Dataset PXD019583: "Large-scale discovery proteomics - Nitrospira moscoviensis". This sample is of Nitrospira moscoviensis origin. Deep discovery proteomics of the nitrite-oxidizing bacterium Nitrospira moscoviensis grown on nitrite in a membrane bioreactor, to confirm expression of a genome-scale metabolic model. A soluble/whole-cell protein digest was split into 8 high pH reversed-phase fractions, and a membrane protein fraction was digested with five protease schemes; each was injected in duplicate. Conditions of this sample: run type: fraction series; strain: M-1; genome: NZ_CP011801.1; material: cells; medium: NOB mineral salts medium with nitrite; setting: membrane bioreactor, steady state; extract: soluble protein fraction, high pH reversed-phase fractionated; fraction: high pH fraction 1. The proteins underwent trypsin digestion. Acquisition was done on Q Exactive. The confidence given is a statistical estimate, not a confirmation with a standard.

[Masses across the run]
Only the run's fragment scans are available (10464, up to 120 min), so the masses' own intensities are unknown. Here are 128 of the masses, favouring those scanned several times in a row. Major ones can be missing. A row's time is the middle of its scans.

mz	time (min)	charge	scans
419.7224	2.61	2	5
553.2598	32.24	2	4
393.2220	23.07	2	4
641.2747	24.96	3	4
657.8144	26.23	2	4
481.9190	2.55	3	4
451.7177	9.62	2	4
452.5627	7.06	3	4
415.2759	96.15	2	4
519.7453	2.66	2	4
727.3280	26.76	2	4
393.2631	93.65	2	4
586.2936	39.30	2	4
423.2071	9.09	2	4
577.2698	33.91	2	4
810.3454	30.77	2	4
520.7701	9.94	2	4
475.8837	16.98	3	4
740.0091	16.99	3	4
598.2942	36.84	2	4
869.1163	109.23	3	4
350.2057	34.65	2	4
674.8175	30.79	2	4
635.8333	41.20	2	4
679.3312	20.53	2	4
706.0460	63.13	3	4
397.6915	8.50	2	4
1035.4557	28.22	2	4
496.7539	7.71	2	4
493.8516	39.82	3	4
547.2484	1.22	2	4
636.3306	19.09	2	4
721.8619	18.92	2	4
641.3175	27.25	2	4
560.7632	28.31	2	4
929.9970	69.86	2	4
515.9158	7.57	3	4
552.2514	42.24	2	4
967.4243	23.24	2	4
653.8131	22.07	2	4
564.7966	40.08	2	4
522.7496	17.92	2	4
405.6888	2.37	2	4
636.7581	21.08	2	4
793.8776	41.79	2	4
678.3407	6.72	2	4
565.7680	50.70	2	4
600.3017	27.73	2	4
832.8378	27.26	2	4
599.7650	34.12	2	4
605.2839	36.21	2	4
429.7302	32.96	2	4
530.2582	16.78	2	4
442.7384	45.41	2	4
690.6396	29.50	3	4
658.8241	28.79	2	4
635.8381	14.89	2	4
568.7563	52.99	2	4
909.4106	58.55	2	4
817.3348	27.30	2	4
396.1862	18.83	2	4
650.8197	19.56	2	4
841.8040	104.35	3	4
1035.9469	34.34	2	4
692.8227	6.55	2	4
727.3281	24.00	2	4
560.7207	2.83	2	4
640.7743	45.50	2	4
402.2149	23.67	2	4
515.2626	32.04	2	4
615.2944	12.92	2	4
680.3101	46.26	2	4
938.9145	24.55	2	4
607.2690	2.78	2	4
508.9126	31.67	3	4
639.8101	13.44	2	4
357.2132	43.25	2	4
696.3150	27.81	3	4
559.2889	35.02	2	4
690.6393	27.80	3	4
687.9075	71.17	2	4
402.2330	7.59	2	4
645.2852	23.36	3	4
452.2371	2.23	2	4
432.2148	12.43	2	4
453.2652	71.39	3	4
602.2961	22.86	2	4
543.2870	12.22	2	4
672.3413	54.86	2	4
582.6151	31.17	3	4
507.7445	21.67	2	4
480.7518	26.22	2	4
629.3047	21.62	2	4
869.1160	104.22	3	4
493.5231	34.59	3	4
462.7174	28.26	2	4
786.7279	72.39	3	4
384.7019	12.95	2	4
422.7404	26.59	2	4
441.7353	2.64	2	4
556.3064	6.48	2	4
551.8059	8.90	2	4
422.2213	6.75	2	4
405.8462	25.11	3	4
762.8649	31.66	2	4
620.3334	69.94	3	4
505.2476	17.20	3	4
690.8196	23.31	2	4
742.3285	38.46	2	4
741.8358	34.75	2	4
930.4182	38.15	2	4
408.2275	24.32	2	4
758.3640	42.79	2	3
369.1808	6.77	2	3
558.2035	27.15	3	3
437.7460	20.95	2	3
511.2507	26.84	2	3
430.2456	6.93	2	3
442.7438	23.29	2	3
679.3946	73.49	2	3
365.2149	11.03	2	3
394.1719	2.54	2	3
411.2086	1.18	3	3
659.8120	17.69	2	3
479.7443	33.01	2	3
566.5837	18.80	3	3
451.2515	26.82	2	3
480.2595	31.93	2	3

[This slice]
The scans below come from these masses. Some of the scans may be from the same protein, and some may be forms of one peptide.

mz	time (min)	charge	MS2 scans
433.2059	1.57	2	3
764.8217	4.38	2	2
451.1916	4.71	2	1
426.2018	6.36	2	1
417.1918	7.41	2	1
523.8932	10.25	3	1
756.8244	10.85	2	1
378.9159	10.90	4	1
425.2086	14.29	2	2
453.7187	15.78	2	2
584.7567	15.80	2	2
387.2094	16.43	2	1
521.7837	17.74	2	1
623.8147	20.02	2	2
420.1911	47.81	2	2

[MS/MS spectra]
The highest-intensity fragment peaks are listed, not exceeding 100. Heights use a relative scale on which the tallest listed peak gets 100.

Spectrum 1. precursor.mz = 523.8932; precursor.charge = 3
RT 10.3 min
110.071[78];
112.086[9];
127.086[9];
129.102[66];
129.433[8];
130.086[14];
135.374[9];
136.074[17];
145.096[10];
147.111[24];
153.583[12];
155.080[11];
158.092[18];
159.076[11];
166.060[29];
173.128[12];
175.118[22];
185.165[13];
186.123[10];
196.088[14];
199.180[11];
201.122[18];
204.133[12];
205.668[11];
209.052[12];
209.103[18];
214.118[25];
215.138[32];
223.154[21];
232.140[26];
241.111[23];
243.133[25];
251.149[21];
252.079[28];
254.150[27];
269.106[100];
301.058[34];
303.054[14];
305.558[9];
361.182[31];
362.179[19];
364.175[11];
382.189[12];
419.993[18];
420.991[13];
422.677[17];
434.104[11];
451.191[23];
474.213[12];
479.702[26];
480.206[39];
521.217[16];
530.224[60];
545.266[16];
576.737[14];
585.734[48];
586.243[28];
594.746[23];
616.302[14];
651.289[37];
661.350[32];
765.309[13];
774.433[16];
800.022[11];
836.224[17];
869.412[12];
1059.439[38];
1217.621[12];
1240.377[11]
Peptide call: MHLETGGSSH[Carbamidomethyl]DEGR
Est. probability: 0.55
Runners-up: MHLETGGSSHD[Carbamidomethyl]EGR - 0.15
These differ only in where the modification sits.
Assigned peaks, taking the likeliest candidate: 110.071 [imm H], 112.086 [imm R-NH3], 158.092 [y1-NH3+], 159.076 [TG internal], 175.118 [y1+], 215.138 [LE-CO internal], 223.154 [HL-CO internal], 232.140 [y2+], 241.111 [a2+], 243.133 [LE internal], 251.149 [HL internal], 269.106 [b2+], 361.182 [y3+], 364.175 [b3-H2O+], 382.189 [b3+], 422.677 [y7++], 451.191 [y8++], 479.702 [y9++], 521.217 [y10-H2O++], 530.224 [y10++], 585.734 [y11-H2O++], 594.746 [y11++], 651.289 [y12++], 1059.439 [y10+]

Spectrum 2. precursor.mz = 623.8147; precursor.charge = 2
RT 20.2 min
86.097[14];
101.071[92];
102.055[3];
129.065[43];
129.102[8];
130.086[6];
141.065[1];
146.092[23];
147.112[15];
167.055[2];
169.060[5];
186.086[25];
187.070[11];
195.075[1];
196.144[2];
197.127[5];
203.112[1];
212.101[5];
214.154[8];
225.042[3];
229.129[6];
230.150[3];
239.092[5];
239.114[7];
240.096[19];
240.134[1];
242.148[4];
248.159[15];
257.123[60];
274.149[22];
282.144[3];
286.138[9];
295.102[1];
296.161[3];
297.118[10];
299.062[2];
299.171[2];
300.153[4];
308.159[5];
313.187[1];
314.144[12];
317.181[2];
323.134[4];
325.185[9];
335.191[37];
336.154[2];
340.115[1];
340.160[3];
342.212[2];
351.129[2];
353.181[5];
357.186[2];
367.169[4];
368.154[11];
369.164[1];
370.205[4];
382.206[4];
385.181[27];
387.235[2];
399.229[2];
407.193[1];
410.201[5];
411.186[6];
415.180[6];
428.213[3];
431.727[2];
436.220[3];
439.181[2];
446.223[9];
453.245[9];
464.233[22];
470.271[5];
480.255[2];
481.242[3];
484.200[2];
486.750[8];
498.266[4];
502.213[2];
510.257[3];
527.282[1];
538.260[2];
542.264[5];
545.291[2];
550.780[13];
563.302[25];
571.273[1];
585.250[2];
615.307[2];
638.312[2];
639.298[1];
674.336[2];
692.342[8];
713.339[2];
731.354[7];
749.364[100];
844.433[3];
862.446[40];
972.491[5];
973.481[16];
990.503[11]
Peptide call: AGQQIGEVESTK
Est. probability: 0.99
Assigned peaks: 86.097 [imm L/I], 101.071 [a2+], 102.055 [imm E], 129.065 [b2+], 129.102 [y1-H2O+], 130.086 [y1-NH3+], 147.112 [y1+], 169.060 [GE-H2O internal], 186.086 [GQ internal], 187.070 [GE internal], 214.154 [QI-CO internal], 229.129 [a3+], 230.150 [y2-H2O+], 239.114 [b3-H2O+], 240.096 [b3-NH3+], 242.148 [QI internal], 248.159 [y2+], 257.123 [b3+], 282.144 [IGE-H2O internal], 286.138 [GEV internal], 299.171 [QIG internal], 300.153 [IGE internal], 314.144 [GQQ internal], 317.181 [y3-H2O+], 335.191 [y3+], 357.186 [a4+], 367.169 [b4-H2O+], 368.154 [b4-NH3+], 370.205 [QQI internal], 385.181 [b4+], 415.180 [GEVE internal], 428.213 [QIGE internal], 431.727 [y8++], 446.223 [y4-H2O+], 464.233 [y4+], 470.271 [a5+], 480.255 [b5-H2O+], 481.242 [b5-NH3+], 486.750 [y9-H2O++], 498.266 [b5+], 538.260 [b6-NH3+], 545.291 [y5-H2O+], 550.780 [y10-H2O++], 563.302 [y5+], 615.307 [p-NH3++], 674.336 [y6-H2O+], 692.342 [y6+], 731.354 [y7-H2O+], 749.364 [y7+], 844.433 [y8-H2O+], 862.446 [y8+], 972.491 [y9-H2O+], 973.481 [y9-NH3+], 990.503 [y9+]

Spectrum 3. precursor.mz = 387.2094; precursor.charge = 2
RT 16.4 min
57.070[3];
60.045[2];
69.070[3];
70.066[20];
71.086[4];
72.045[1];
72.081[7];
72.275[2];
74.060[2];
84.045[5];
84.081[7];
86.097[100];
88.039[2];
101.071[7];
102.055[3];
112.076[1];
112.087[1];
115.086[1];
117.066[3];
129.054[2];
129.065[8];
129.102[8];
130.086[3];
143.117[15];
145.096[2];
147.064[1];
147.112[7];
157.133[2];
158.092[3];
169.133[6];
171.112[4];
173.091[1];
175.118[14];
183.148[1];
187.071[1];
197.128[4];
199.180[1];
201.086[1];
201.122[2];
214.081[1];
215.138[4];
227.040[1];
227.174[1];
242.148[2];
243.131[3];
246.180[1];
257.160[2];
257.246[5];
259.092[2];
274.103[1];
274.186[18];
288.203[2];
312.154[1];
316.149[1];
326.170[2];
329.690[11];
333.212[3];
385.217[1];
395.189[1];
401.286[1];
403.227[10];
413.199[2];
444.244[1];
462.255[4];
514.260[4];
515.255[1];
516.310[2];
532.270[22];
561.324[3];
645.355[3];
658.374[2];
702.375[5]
Peptide call: AGLEEVR
Est. probability: 0.99
Assigned peaks: 72.081 [imm V], 84.045 [imm E-H2O], 86.097 [imm L/I], 101.071 [a2+], 102.055 [imm E], 112.087 [imm R-NH3], 129.065 [b2+], 143.117 [GL-CO internal], 158.092 [y1-NH3+], 171.112 [GL internal], 175.118 [y1+], 215.138 [LE-CO internal], 242.148 [b3+], 243.131 [LE internal], 257.160 [y2-NH3+], 259.092 [EE internal], 274.186 [y2+], 385.217 [y3-H2O+], 403.227 [y3+], 514.260 [y4-H2O+], 532.270 [y4+], 645.355 [y5+], 702.375 [y6+]

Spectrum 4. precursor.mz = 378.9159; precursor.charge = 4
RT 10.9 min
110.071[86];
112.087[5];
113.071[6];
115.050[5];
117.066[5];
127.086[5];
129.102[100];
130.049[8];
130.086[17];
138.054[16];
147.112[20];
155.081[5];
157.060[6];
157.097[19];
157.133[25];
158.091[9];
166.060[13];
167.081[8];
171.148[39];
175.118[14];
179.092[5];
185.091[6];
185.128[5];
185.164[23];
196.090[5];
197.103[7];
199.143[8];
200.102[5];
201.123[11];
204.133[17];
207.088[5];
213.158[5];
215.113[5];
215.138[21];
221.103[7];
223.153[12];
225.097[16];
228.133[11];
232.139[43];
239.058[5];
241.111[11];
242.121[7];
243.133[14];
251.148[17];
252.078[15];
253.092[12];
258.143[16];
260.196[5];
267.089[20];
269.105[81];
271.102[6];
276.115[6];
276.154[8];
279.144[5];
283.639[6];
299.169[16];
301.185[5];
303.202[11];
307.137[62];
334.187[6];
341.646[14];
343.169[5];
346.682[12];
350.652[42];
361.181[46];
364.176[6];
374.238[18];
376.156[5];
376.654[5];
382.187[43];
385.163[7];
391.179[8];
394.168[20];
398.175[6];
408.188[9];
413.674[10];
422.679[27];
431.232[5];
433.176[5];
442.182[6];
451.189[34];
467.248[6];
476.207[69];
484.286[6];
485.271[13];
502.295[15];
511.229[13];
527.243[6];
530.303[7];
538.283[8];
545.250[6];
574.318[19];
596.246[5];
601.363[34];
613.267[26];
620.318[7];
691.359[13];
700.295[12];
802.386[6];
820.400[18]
Peptide call: MHLETGGSSHDEGR
Est. probability: 0.99
Assigned peaks: 110.071 [imm H], 112.087 [imm R-NH3], 115.050 [GG internal], 158.091 [y1-NH3+], 175.118 [y1+], 197.103 [SH-CO internal], 207.088 [SH-H2O internal], 215.113 [y2-NH3+], 215.138 [LE-CO internal], 223.153 [HL-CO internal], 225.097 [SH internal], 232.139 [y2+], 241.111 [a2+], 243.133 [LE internal], 251.148 [HL internal], 253.092 [HD internal], 269.105 [b2+], 307.137 [y5++], 341.646 [y6-H2O++], 343.169 [y3-H2O+], 350.652 [y6++], 361.181 [y3+], 364.176 [b3-H2O+], 382.187 [b3+], 385.163 [y7-H2O++], 394.168 [y7++], 398.175 [b8-H2O++], 413.674 [y8-H2O++], 422.679 [y8++], 442.182 [y9-H2O++], 451.189 [y9++], 476.207 [y4+], 511.229 [b4+], 613.267 [y5+], 700.295 [y6+]
Likely also present: VVIEATKDEK/3 at m/z 377.88, with 147.112 [y1+], 199.143 [b2+], 276.154 [y2+], 391.179 [y3+], 620.318 [y5+], 691.359 [y6+], 820.400 [y7+]

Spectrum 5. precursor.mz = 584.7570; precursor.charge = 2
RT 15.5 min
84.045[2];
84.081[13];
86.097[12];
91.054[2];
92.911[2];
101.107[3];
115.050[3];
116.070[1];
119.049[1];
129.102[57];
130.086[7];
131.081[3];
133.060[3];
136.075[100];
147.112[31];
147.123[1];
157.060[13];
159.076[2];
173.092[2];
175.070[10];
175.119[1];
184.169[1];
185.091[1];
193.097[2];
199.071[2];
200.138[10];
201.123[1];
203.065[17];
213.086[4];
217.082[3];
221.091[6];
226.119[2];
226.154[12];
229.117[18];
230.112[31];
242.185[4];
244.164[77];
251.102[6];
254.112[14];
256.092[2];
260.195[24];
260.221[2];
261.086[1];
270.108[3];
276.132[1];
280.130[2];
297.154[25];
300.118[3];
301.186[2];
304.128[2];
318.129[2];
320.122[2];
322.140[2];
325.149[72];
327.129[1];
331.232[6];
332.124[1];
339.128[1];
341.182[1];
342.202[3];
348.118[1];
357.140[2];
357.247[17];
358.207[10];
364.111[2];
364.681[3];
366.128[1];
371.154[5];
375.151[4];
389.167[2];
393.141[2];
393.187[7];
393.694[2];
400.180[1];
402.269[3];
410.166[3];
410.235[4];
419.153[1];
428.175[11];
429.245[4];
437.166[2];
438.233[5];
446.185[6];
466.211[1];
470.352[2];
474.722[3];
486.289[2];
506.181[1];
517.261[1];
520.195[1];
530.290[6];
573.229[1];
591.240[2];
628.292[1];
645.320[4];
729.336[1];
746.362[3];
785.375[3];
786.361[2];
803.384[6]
Peptide call: SDYGTDTAKPN
Est. probability: 0.99
Assigned peaks: 84.081 [imm K-NH3], 101.107 [imm K], 115.050 [y1-H2O+], 133.060 [y1+], 136.075 [imm Y], 175.070 [a2+], 203.065 [b2+], 213.086 [y2-NH3+], 230.112 [y2+], 300.118 [TDT-H2O internal], 301.186 [TAK internal], 304.128 [YGT-H2O internal], 318.129 [TDT internal], 322.140 [YGT internal], 341.182 [y3-NH3+], 348.118 [b3-H2O+], 358.207 [y3+], 364.681 [y7-H2O++], 366.128 [b3+], 375.151 [GTDT internal], 389.167 [TDTA internal], 393.187 [y8-H2O++], 429.245 [y4+], 437.166 [DYGT internal], 474.722 [y9-H2O++], 506.181 [b5-H2O+], 530.290 [y5+], 628.292 [y6-NH3+], 645.320 [y6+], 729.336 [y7-NH3+], 746.362 [y7+], 785.375 [y8-H2O+], 786.361 [y8-NH3+], 803.384 [y8+]

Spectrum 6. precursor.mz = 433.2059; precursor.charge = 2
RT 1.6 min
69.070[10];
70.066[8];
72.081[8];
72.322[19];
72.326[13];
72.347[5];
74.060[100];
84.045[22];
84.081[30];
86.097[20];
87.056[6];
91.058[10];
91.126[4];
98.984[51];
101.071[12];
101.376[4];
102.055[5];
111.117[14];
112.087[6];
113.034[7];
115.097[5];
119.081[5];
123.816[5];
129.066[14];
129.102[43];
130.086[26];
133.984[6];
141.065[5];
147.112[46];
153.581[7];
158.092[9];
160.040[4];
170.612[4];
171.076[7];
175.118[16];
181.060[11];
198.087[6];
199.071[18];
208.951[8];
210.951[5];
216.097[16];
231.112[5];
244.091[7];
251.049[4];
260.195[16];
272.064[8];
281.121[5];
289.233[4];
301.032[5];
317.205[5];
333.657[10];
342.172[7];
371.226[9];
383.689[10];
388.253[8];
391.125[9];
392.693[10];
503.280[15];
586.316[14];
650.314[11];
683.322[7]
Peptide call: TNM[Oxidation]DQLK
Est. probability: 0.99
Assigned peaks: 74.060 [a1+], 84.045 [imm Q-NH3], 84.081 [imm K-NH3], 86.097 [imm L/I], 87.056 [imm N], 101.071 [imm Q], 129.102 [y1-H2O+], 130.086 [y1-NH3+], 147.112 [y1+], 198.087 [b2-H2O+], 199.071 [b2-NH3+], 216.097 [b2+], 260.195 [y2+], 371.226 [y3-NH3+], 388.253 [y3+], 391.125 [M[Oxidation]DQ internal], 503.280 [y4+], 586.316 [y5-CH4SO+], 650.314 [y5+]

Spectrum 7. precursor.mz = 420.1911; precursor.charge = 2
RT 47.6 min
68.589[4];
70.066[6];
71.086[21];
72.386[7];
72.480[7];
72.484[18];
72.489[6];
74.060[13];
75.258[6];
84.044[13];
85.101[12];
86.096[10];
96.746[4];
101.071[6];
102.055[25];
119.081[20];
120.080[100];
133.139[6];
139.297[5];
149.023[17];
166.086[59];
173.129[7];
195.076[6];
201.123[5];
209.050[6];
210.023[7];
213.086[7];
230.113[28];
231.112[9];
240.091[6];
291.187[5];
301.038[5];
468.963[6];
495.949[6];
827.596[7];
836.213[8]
Peptide call: TQSLDEF
Est. probability: 0.65
Assigned peaks: 74.060 [a1+], 84.044 [imm E-H2O], 86.096 [imm L/I], 101.071 [imm Q], 102.055 [imm E], 120.080 [imm F], 166.086 [y1+], 173.129 [SL-CO internal], 201.123 [SL internal], 213.086 [b2-NH3+], 230.113 [b2+]

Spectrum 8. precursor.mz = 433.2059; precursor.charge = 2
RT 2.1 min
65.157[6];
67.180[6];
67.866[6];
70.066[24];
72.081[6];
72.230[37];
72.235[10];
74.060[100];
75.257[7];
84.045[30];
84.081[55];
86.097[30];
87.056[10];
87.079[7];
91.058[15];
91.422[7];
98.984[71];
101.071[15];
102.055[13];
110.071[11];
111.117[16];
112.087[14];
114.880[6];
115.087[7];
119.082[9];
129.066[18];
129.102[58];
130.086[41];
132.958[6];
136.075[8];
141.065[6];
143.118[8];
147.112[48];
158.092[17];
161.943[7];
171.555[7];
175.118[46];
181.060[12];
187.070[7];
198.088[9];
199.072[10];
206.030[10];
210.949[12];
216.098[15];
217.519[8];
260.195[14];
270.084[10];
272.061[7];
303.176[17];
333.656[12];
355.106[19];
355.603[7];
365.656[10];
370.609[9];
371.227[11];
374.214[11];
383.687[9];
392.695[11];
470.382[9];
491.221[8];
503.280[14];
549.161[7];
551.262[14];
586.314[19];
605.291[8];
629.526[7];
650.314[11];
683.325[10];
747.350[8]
Same precursor as scan 6 and at about the same time. Recurring here: that scan's b2+, y1+, y2+, y4+ and y5+.
Peptide call: TNM[Oxidation]DQLK
Est. probability: 0.95
Assigned peaks: 74.060 [a1+], 84.045 [imm Q-NH3], 84.081 [imm K-NH3], 86.097 [imm L/I], 87.056 [imm N], 101.071 [imm Q], 129.102 [y1-H2O+], 130.086 [y1-NH3+], 147.112 [y1+], 198.088 [b2-H2O+], 199.072 [b2-NH3+], 216.098 [b2+], 260.195 [y2+], 371.227 [y3-NH3+], 503.280 [y4+], 586.314 [y5-CH4SO+], 650.314 [y5+]

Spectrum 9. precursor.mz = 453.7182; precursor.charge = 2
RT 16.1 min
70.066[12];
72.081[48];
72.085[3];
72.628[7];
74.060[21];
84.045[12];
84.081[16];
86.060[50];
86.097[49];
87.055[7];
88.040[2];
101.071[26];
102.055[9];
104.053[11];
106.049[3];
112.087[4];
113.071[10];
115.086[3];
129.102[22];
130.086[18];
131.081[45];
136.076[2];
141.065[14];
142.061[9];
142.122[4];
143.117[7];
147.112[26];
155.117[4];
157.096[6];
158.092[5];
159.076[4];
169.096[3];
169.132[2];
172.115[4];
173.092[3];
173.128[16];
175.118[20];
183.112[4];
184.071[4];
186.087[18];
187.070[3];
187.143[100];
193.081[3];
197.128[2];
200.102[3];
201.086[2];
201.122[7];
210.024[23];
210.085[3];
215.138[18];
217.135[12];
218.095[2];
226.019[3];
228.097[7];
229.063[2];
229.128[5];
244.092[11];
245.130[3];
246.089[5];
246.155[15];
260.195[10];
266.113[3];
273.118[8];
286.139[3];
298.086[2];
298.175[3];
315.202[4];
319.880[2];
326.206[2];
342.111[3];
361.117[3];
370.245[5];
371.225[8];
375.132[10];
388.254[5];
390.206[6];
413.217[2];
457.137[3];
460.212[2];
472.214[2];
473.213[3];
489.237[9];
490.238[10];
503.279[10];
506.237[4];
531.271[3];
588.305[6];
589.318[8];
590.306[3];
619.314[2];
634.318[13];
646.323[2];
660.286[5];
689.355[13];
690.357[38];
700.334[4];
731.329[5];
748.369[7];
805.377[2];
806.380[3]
Compared with scan 6, this peptide measures about 41.02 Da heavier. The peaks in common include that scan's y1+, y2+, y3+ and y4+.
Peptide call: [Carbamidomethyl]-TNMDQLK
Est. probability: 0.75
Assigned peaks: 74.060 [imm T], 84.045 [imm Q-NH3], 84.081 [imm K-NH3], 86.097 [imm L/I], 87.055 [imm N], 88.040 [imm D], 101.071 [imm Q], 104.053 [imm M], 129.102 [y1-H2O+], 130.086 [y1-NH3+], 131.081 [a1+], 147.112 [y1+], 159.076 [b1+], 260.195 [y2+], 273.118 [b2+], 361.117 [NMD internal], 370.245 [y3-H2O+], 371.225 [y3-NH3+], 375.132 [MDQ internal], 388.254 [y3+], 503.279 [y4+], 634.318 [y5+], 731.329 [y6-NH3+], 748.369 [y6+]

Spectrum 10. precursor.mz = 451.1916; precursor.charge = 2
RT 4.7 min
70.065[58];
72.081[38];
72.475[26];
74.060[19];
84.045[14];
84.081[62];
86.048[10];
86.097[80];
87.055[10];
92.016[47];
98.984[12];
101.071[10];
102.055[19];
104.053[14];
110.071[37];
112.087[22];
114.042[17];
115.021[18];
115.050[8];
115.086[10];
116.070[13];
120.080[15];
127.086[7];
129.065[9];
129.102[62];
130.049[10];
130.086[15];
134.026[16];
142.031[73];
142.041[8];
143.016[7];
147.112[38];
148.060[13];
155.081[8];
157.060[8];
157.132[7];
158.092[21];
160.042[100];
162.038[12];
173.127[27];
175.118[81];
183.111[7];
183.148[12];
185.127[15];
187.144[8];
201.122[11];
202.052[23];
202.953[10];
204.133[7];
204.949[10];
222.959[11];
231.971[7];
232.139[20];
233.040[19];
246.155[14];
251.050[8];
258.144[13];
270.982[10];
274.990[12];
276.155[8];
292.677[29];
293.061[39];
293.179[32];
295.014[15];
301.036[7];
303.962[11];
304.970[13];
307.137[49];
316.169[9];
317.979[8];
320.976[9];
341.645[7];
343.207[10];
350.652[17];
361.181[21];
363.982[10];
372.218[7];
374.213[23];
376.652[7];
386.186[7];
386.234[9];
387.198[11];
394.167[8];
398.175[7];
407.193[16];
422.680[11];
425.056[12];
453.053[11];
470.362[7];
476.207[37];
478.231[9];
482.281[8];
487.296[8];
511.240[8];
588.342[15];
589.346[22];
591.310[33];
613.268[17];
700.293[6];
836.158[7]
Against scan 4, the neutral mass is about 611.27 Da lighter. The peaks in common include scan 4's y3+, y4+, y5+, y5++, y6+, y6++, y7++ and y8++.
Peptide call: GGSSHDEGR
Est. probability: 0.99
Assigned peaks: 84.045 [imm E-H2O], 87.055 [a2+], 102.055 [imm E], 110.071 [imm H], 112.087 [imm R-NH3], 115.050 [b2+], 158.092 [y1-NH3+], 175.118 [y1+], 232.139 [y2+], 307.137 [y5++], 341.645 [y6-H2O++], 350.652 [y6++], 361.181 [y3+], 394.167 [y7++], 422.680 [y8++], 476.207 [y4+], 613.268 [y5+], 700.293 [y6+]

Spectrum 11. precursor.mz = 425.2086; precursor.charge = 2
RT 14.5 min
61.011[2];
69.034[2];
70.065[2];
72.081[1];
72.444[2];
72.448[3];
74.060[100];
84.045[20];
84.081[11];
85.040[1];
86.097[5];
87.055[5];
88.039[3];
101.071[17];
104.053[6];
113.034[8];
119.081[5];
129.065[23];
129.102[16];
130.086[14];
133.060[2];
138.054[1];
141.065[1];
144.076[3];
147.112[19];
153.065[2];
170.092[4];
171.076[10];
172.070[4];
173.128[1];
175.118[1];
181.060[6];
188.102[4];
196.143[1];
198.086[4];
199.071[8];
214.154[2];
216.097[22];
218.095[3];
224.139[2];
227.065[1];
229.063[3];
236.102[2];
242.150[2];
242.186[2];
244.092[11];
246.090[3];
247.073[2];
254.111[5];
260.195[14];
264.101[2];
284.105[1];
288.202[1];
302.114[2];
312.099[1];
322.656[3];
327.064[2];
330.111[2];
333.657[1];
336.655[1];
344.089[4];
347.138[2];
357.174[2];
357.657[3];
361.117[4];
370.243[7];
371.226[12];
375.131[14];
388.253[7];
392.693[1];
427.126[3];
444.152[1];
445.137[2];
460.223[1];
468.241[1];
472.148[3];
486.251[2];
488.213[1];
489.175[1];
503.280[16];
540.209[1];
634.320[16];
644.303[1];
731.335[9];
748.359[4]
Relative to scan 6, the neutral mass is about 15.99 Da lighter. Recurring here: that scan's b2+, y1+, y2+, y3+ and y4+. Moved by the same mass: that scan's y5+ to 634.320.
Peptide call: TNMDQLK
Est. probability: 0.99
Assigned peaks: 74.060 [a1+], 84.045 [imm Q-NH3], 84.081 [imm K-NH3], 86.097 [imm L/I], 87.055 [imm N], 88.039 [imm D], 101.071 [imm Q], 104.053 [imm M], 129.102 [y1-H2O+], 130.086 [y1-NH3+], 147.112 [y1+], 188.102 [a2+], 198.086 [b2-H2O+], 199.071 [b2-NH3+], 214.154 [QL-CO internal], 216.097 [b2+], 218.095 [NM-CO internal], 242.150 [QL internal], 242.186 [y2-H2O+], 244.092 [DQ internal], 246.090 [NM internal], 247.073 [MD internal], 260.195 [y2+], 330.111 [b3-NH3+], 347.138 [b3+], 357.174 [DQL internal], 361.117 [NMD internal], 370.243 [y3-H2O+], 371.226 [y3-NH3+], 375.131 [MDQ internal], 388.253 [y3+], 444.152 [b4-H2O+], 445.137 [b4-NH3+], 486.251 [y4-NH3+], 488.213 [MDQL internal], 489.175 [NMDQ internal], 503.280 [y4+], 634.320 [y5+], 731.335 [y6-NH3+], 748.359 [y6+]

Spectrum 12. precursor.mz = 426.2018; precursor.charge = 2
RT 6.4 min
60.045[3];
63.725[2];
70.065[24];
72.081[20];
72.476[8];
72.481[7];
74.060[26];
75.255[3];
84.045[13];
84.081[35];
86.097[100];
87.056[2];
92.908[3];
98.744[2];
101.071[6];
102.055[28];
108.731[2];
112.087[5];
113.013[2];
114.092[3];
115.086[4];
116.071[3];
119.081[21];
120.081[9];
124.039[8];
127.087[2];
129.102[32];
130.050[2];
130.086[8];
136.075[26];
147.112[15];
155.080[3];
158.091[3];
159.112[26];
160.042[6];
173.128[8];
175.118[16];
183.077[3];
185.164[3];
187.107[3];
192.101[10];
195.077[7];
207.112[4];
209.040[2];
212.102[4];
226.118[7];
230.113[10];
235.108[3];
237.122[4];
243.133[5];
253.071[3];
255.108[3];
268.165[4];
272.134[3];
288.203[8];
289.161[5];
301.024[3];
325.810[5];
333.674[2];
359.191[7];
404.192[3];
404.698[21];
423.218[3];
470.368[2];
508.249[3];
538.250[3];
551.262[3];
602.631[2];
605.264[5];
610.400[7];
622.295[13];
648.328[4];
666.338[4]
Peptide call: TQAFDRN
Est. probability: 0.60
Assigned peaks: 74.060 [a1+], 84.045 [imm Q-NH3], 87.056 [imm N], 101.071 [imm Q], 112.087 [imm R-NH3], 120.081 [imm F], 212.102 [b2-H2O+], 230.113 [b2+], 272.134 [y2-NH3+], 289.161 [y2+], 404.192 [y3+], 551.262 [y4+], 605.264 [y5-NH3+], 622.295 [y5+]

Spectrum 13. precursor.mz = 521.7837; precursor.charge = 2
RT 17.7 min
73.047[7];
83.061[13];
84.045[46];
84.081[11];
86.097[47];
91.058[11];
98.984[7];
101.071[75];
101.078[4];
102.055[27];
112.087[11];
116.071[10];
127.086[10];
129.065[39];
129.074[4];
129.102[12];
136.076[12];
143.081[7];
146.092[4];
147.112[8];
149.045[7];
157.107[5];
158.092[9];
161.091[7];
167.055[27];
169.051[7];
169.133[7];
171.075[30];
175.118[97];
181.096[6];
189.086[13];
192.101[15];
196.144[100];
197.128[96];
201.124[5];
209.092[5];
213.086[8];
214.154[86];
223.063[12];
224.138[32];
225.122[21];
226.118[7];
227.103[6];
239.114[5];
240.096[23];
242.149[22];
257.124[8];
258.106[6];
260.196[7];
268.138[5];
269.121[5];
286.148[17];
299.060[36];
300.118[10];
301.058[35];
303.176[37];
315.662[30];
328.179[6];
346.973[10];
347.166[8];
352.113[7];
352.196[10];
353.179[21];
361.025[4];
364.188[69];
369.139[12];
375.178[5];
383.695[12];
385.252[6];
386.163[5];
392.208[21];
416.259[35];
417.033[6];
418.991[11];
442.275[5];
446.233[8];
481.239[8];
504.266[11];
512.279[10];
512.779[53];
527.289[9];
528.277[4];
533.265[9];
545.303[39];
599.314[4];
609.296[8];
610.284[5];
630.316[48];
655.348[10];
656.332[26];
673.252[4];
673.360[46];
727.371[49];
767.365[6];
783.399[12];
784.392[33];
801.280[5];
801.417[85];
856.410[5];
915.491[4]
Peptide call: QIQQEIQR
Est. probability: 0.99
Assigned peaks: 84.045 [imm E-H2O], 86.097 [imm L/I], 101.071 [a1+], 102.055 [imm E], 112.087 [imm R-NH3], 157.107 [y1-H2O+], 158.092 [y1-NH3+], 175.118 [y1+], 214.154 [a2+], 224.138 [b2-H2O+], 225.122 [b2-NH3+], 240.096 [QE-H2O internal], 242.149 [b2+], 257.124 [QQ internal], 258.106 [QE internal], 286.148 [y2-NH3+], 303.176 [y2+], 328.179 [y5-H2O++], 352.196 [b3-H2O+], 353.179 [b3-NH3+], 386.163 [QQE internal], 392.208 [y6-H2O++], 416.259 [y3+], 481.239 [b4-NH3+], 512.779 [p-H2O++], 527.289 [y4-H2O+], 528.277 [y4-NH3+], 545.303 [y4+], 609.296 [b5-H2O+], 610.284 [b5-NH3+], 655.348 [y5-H2O+], 656.332 [y5-NH3+], 673.360 [y5+], 784.392 [y6-NH3+], 801.417 [y6+]

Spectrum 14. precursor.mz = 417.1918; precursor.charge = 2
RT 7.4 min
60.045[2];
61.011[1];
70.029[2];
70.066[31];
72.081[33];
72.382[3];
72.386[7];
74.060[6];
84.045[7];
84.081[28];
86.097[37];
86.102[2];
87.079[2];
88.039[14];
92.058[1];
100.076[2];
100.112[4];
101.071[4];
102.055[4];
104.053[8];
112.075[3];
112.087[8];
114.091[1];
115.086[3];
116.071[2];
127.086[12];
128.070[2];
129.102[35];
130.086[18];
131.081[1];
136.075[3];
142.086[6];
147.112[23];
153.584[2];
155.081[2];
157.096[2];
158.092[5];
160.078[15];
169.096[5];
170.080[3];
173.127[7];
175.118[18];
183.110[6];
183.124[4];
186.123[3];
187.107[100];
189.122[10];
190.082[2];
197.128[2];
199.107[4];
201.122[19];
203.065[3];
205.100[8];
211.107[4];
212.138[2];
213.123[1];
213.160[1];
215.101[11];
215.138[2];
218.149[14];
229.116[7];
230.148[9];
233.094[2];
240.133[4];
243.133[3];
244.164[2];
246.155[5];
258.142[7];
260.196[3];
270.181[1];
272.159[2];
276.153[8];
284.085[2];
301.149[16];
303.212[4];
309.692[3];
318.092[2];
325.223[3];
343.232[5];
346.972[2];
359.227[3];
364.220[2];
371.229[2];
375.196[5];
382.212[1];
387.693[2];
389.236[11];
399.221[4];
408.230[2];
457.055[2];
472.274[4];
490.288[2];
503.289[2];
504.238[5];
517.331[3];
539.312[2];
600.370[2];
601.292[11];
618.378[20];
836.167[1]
Peptide call: MTPEEAR
Est. probability: 0.98
Assigned peaks: 70.066 [imm P], 74.060 [imm T], 84.045 [imm E-H2O], 102.055 [imm E], 104.053 [imm M], 112.087 [imm R-NH3], 158.092 [y1-NH3+], 175.118 [y1+], 205.100 [a2+], 233.094 [b2+], 246.155 [y2+], 301.149 [y5++], 375.196 [y3+], 504.238 [y4+], 601.292 [y5+]

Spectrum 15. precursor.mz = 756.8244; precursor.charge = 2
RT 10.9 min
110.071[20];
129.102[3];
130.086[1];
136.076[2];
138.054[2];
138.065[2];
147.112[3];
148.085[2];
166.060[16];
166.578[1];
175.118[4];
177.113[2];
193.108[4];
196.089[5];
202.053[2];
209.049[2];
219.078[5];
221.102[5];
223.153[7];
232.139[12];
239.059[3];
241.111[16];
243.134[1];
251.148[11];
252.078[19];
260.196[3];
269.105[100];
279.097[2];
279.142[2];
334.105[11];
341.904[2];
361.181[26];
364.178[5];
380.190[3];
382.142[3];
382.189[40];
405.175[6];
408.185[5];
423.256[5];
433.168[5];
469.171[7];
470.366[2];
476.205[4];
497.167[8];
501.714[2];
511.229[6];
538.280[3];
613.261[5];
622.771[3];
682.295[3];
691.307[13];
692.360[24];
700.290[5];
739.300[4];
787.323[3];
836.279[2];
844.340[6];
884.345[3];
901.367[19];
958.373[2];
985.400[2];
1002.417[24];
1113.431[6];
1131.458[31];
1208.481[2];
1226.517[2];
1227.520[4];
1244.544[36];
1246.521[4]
Same neutral mass as scan 4, in a different charge state and at about the same time. Recurring here: that scan's b3+, b4+, y1+, y2+, y3+, y4+, y5+ and y6+.
Peptide call: MHLETGGSSHDEGR
Est. probability: 0.99
Assigned peaks: 110.071 [imm H], 175.118 [y1+], 223.153 [HL-CO internal], 232.139 [y2+], 241.111 [a2+], 243.134 [LE internal], 251.148 [HL internal], 269.105 [b2+], 361.181 [y3+], 364.178 [b3-H2O+], 380.190 [HLE internal], 382.189 [b3+], 476.205 [y4+], 501.714 [y10++], 511.229 [b4+], 613.261 [y5+], 622.771 [y12++], 682.295 [y6-H2O+], 691.307 [y13++], 700.290 [y6+], 787.323 [y7+], 844.340 [y8+], 884.345 [y9-NH3+], 901.367 [y9+], 985.400 [y10-NH3+], 1002.417 [y10+], 1113.431 [y11-H2O+], 1131.458 [y11+], 1226.517 [y12-H2O+], 1227.520 [y12-NH3+], 1244.544 [y12+]

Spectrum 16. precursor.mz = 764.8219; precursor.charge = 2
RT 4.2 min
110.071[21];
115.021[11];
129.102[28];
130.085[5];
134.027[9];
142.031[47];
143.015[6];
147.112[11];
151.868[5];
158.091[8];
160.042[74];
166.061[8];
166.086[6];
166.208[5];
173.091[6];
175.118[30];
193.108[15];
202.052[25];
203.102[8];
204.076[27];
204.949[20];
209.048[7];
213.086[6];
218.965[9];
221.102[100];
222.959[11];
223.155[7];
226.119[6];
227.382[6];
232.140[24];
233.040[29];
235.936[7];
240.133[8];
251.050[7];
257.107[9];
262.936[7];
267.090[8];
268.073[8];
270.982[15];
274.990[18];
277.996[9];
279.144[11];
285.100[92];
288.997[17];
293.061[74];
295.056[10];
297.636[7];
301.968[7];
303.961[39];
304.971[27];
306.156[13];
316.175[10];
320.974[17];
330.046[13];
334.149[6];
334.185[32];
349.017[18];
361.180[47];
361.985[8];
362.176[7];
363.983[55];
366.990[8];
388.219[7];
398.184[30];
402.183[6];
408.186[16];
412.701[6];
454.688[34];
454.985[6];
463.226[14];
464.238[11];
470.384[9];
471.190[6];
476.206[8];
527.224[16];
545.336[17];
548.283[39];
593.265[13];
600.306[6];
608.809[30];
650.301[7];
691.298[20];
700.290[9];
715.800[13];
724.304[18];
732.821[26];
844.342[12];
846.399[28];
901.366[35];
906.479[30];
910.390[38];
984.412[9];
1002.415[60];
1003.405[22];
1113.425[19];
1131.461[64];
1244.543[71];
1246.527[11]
Against scan 4, the neutral mass is about 15.99 Da heavier. Recurring here: scan 4's y1+, y2+, y3+, y4+ and y6+. Moved by the same mass: scan 4's b2+ to 285.100, b3+ to 398.184, b4+ to 527.224.
Peptide call: M[Oxidation]HLETGGSSHDEGR
Est. probability: 0.99
Assigned peaks: 110.071 [imm H], 158.091 [y1-NH3+], 175.118 [y1+], 221.102 [b2-CH4SO+], 232.140 [y2+], 257.107 [a2+], 267.090 [b2-H2O+], 285.100 [b2+], 334.185 [b3-CH4SO+], 361.180 [y3+], 398.184 [b3+], 463.226 [b4-CH4SO+], 476.206 [y4+], 527.224 [b4+], 691.298 [y13++], 700.290 [y6+], 724.304 [b7-H2O+], 732.821 [p-CH4SO++], 844.342 [y8+], 901.366 [y9+], 984.412 [y10-H2O+], 1002.415 [y10+], 1113.425 [y11-H2O+], 1131.461 [y11+], 1244.543 [y12+]

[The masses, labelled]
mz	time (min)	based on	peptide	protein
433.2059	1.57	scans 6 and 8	TNM[Oxidation]DQLK	Uncharacterized protein (A0A0K2GB67)
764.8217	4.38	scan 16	M[Oxidation]HLETGGSSHDEGR	Uncharacterized protein (A0A0K2GB67)
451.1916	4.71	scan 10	GGSSHDEGR	Uncharacterized protein (A0A0K2GB67)
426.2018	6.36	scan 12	TQAFDRN (uncertain)	Uncharacterized protein (A0A0K2GB67), if the peptide is right
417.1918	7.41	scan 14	MTPEEAR	Uncharacterized protein (A0A0K2GBS0)
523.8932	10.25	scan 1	MHLETGGSSH[Carbamidomethyl]DEGR (uncertain)	Uncharacterized protein (A0A0K2GB67), if the peptide is right
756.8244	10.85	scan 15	MHLETGGSSHDEGR	Uncharacterized protein (A0A0K2GB67)
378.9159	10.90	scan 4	MHLETGGSSHDEGR	Uncharacterized protein (A0A0K2GB67)
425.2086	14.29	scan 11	TNMDQLK	Uncharacterized protein (A0A0K2GB67)
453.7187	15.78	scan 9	[Carbamidomethyl]-TNMDQLK (uncertain)	Uncharacterized protein (A0A0K2GB67), if the peptide is right
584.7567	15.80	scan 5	SDYGTDTAKPN	Uncharacterized protein (A0A0K2GB67)
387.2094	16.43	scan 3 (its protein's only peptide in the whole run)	AGLEEVR	Response regulatory domain-containing protein (A0A0K2GH57) (rests on one peptide)
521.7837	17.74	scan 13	QIQQEIQR	Uncharacterized protein (A0A0K2GBS0)
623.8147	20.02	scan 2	AGQQIGEVESTK	gcvH
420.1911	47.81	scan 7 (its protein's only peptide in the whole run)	TQSLDEF (uncertain)	ACT domain-containing protein (A0A0K2GCP3), if the peptide is right (rests on one peptide)

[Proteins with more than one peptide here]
- Scans 4, 5, 6, 8, 10, 11, 15 and 16: 4 peptides of Uncharacterized protein (NITMOv2_1768, A0A0K2GB67). These scans cover residues 83-96, 113-119 and 232-242 of its 248 residues. Scans 1, 9 and 12 may belong here too.
- Scans 13 and 14: 2 peptides of Uncharacterized protein (NITMOv2_1981, A0A0K2GBS0). These scans cover residues 1-7 and 92-99 of its 419 residues.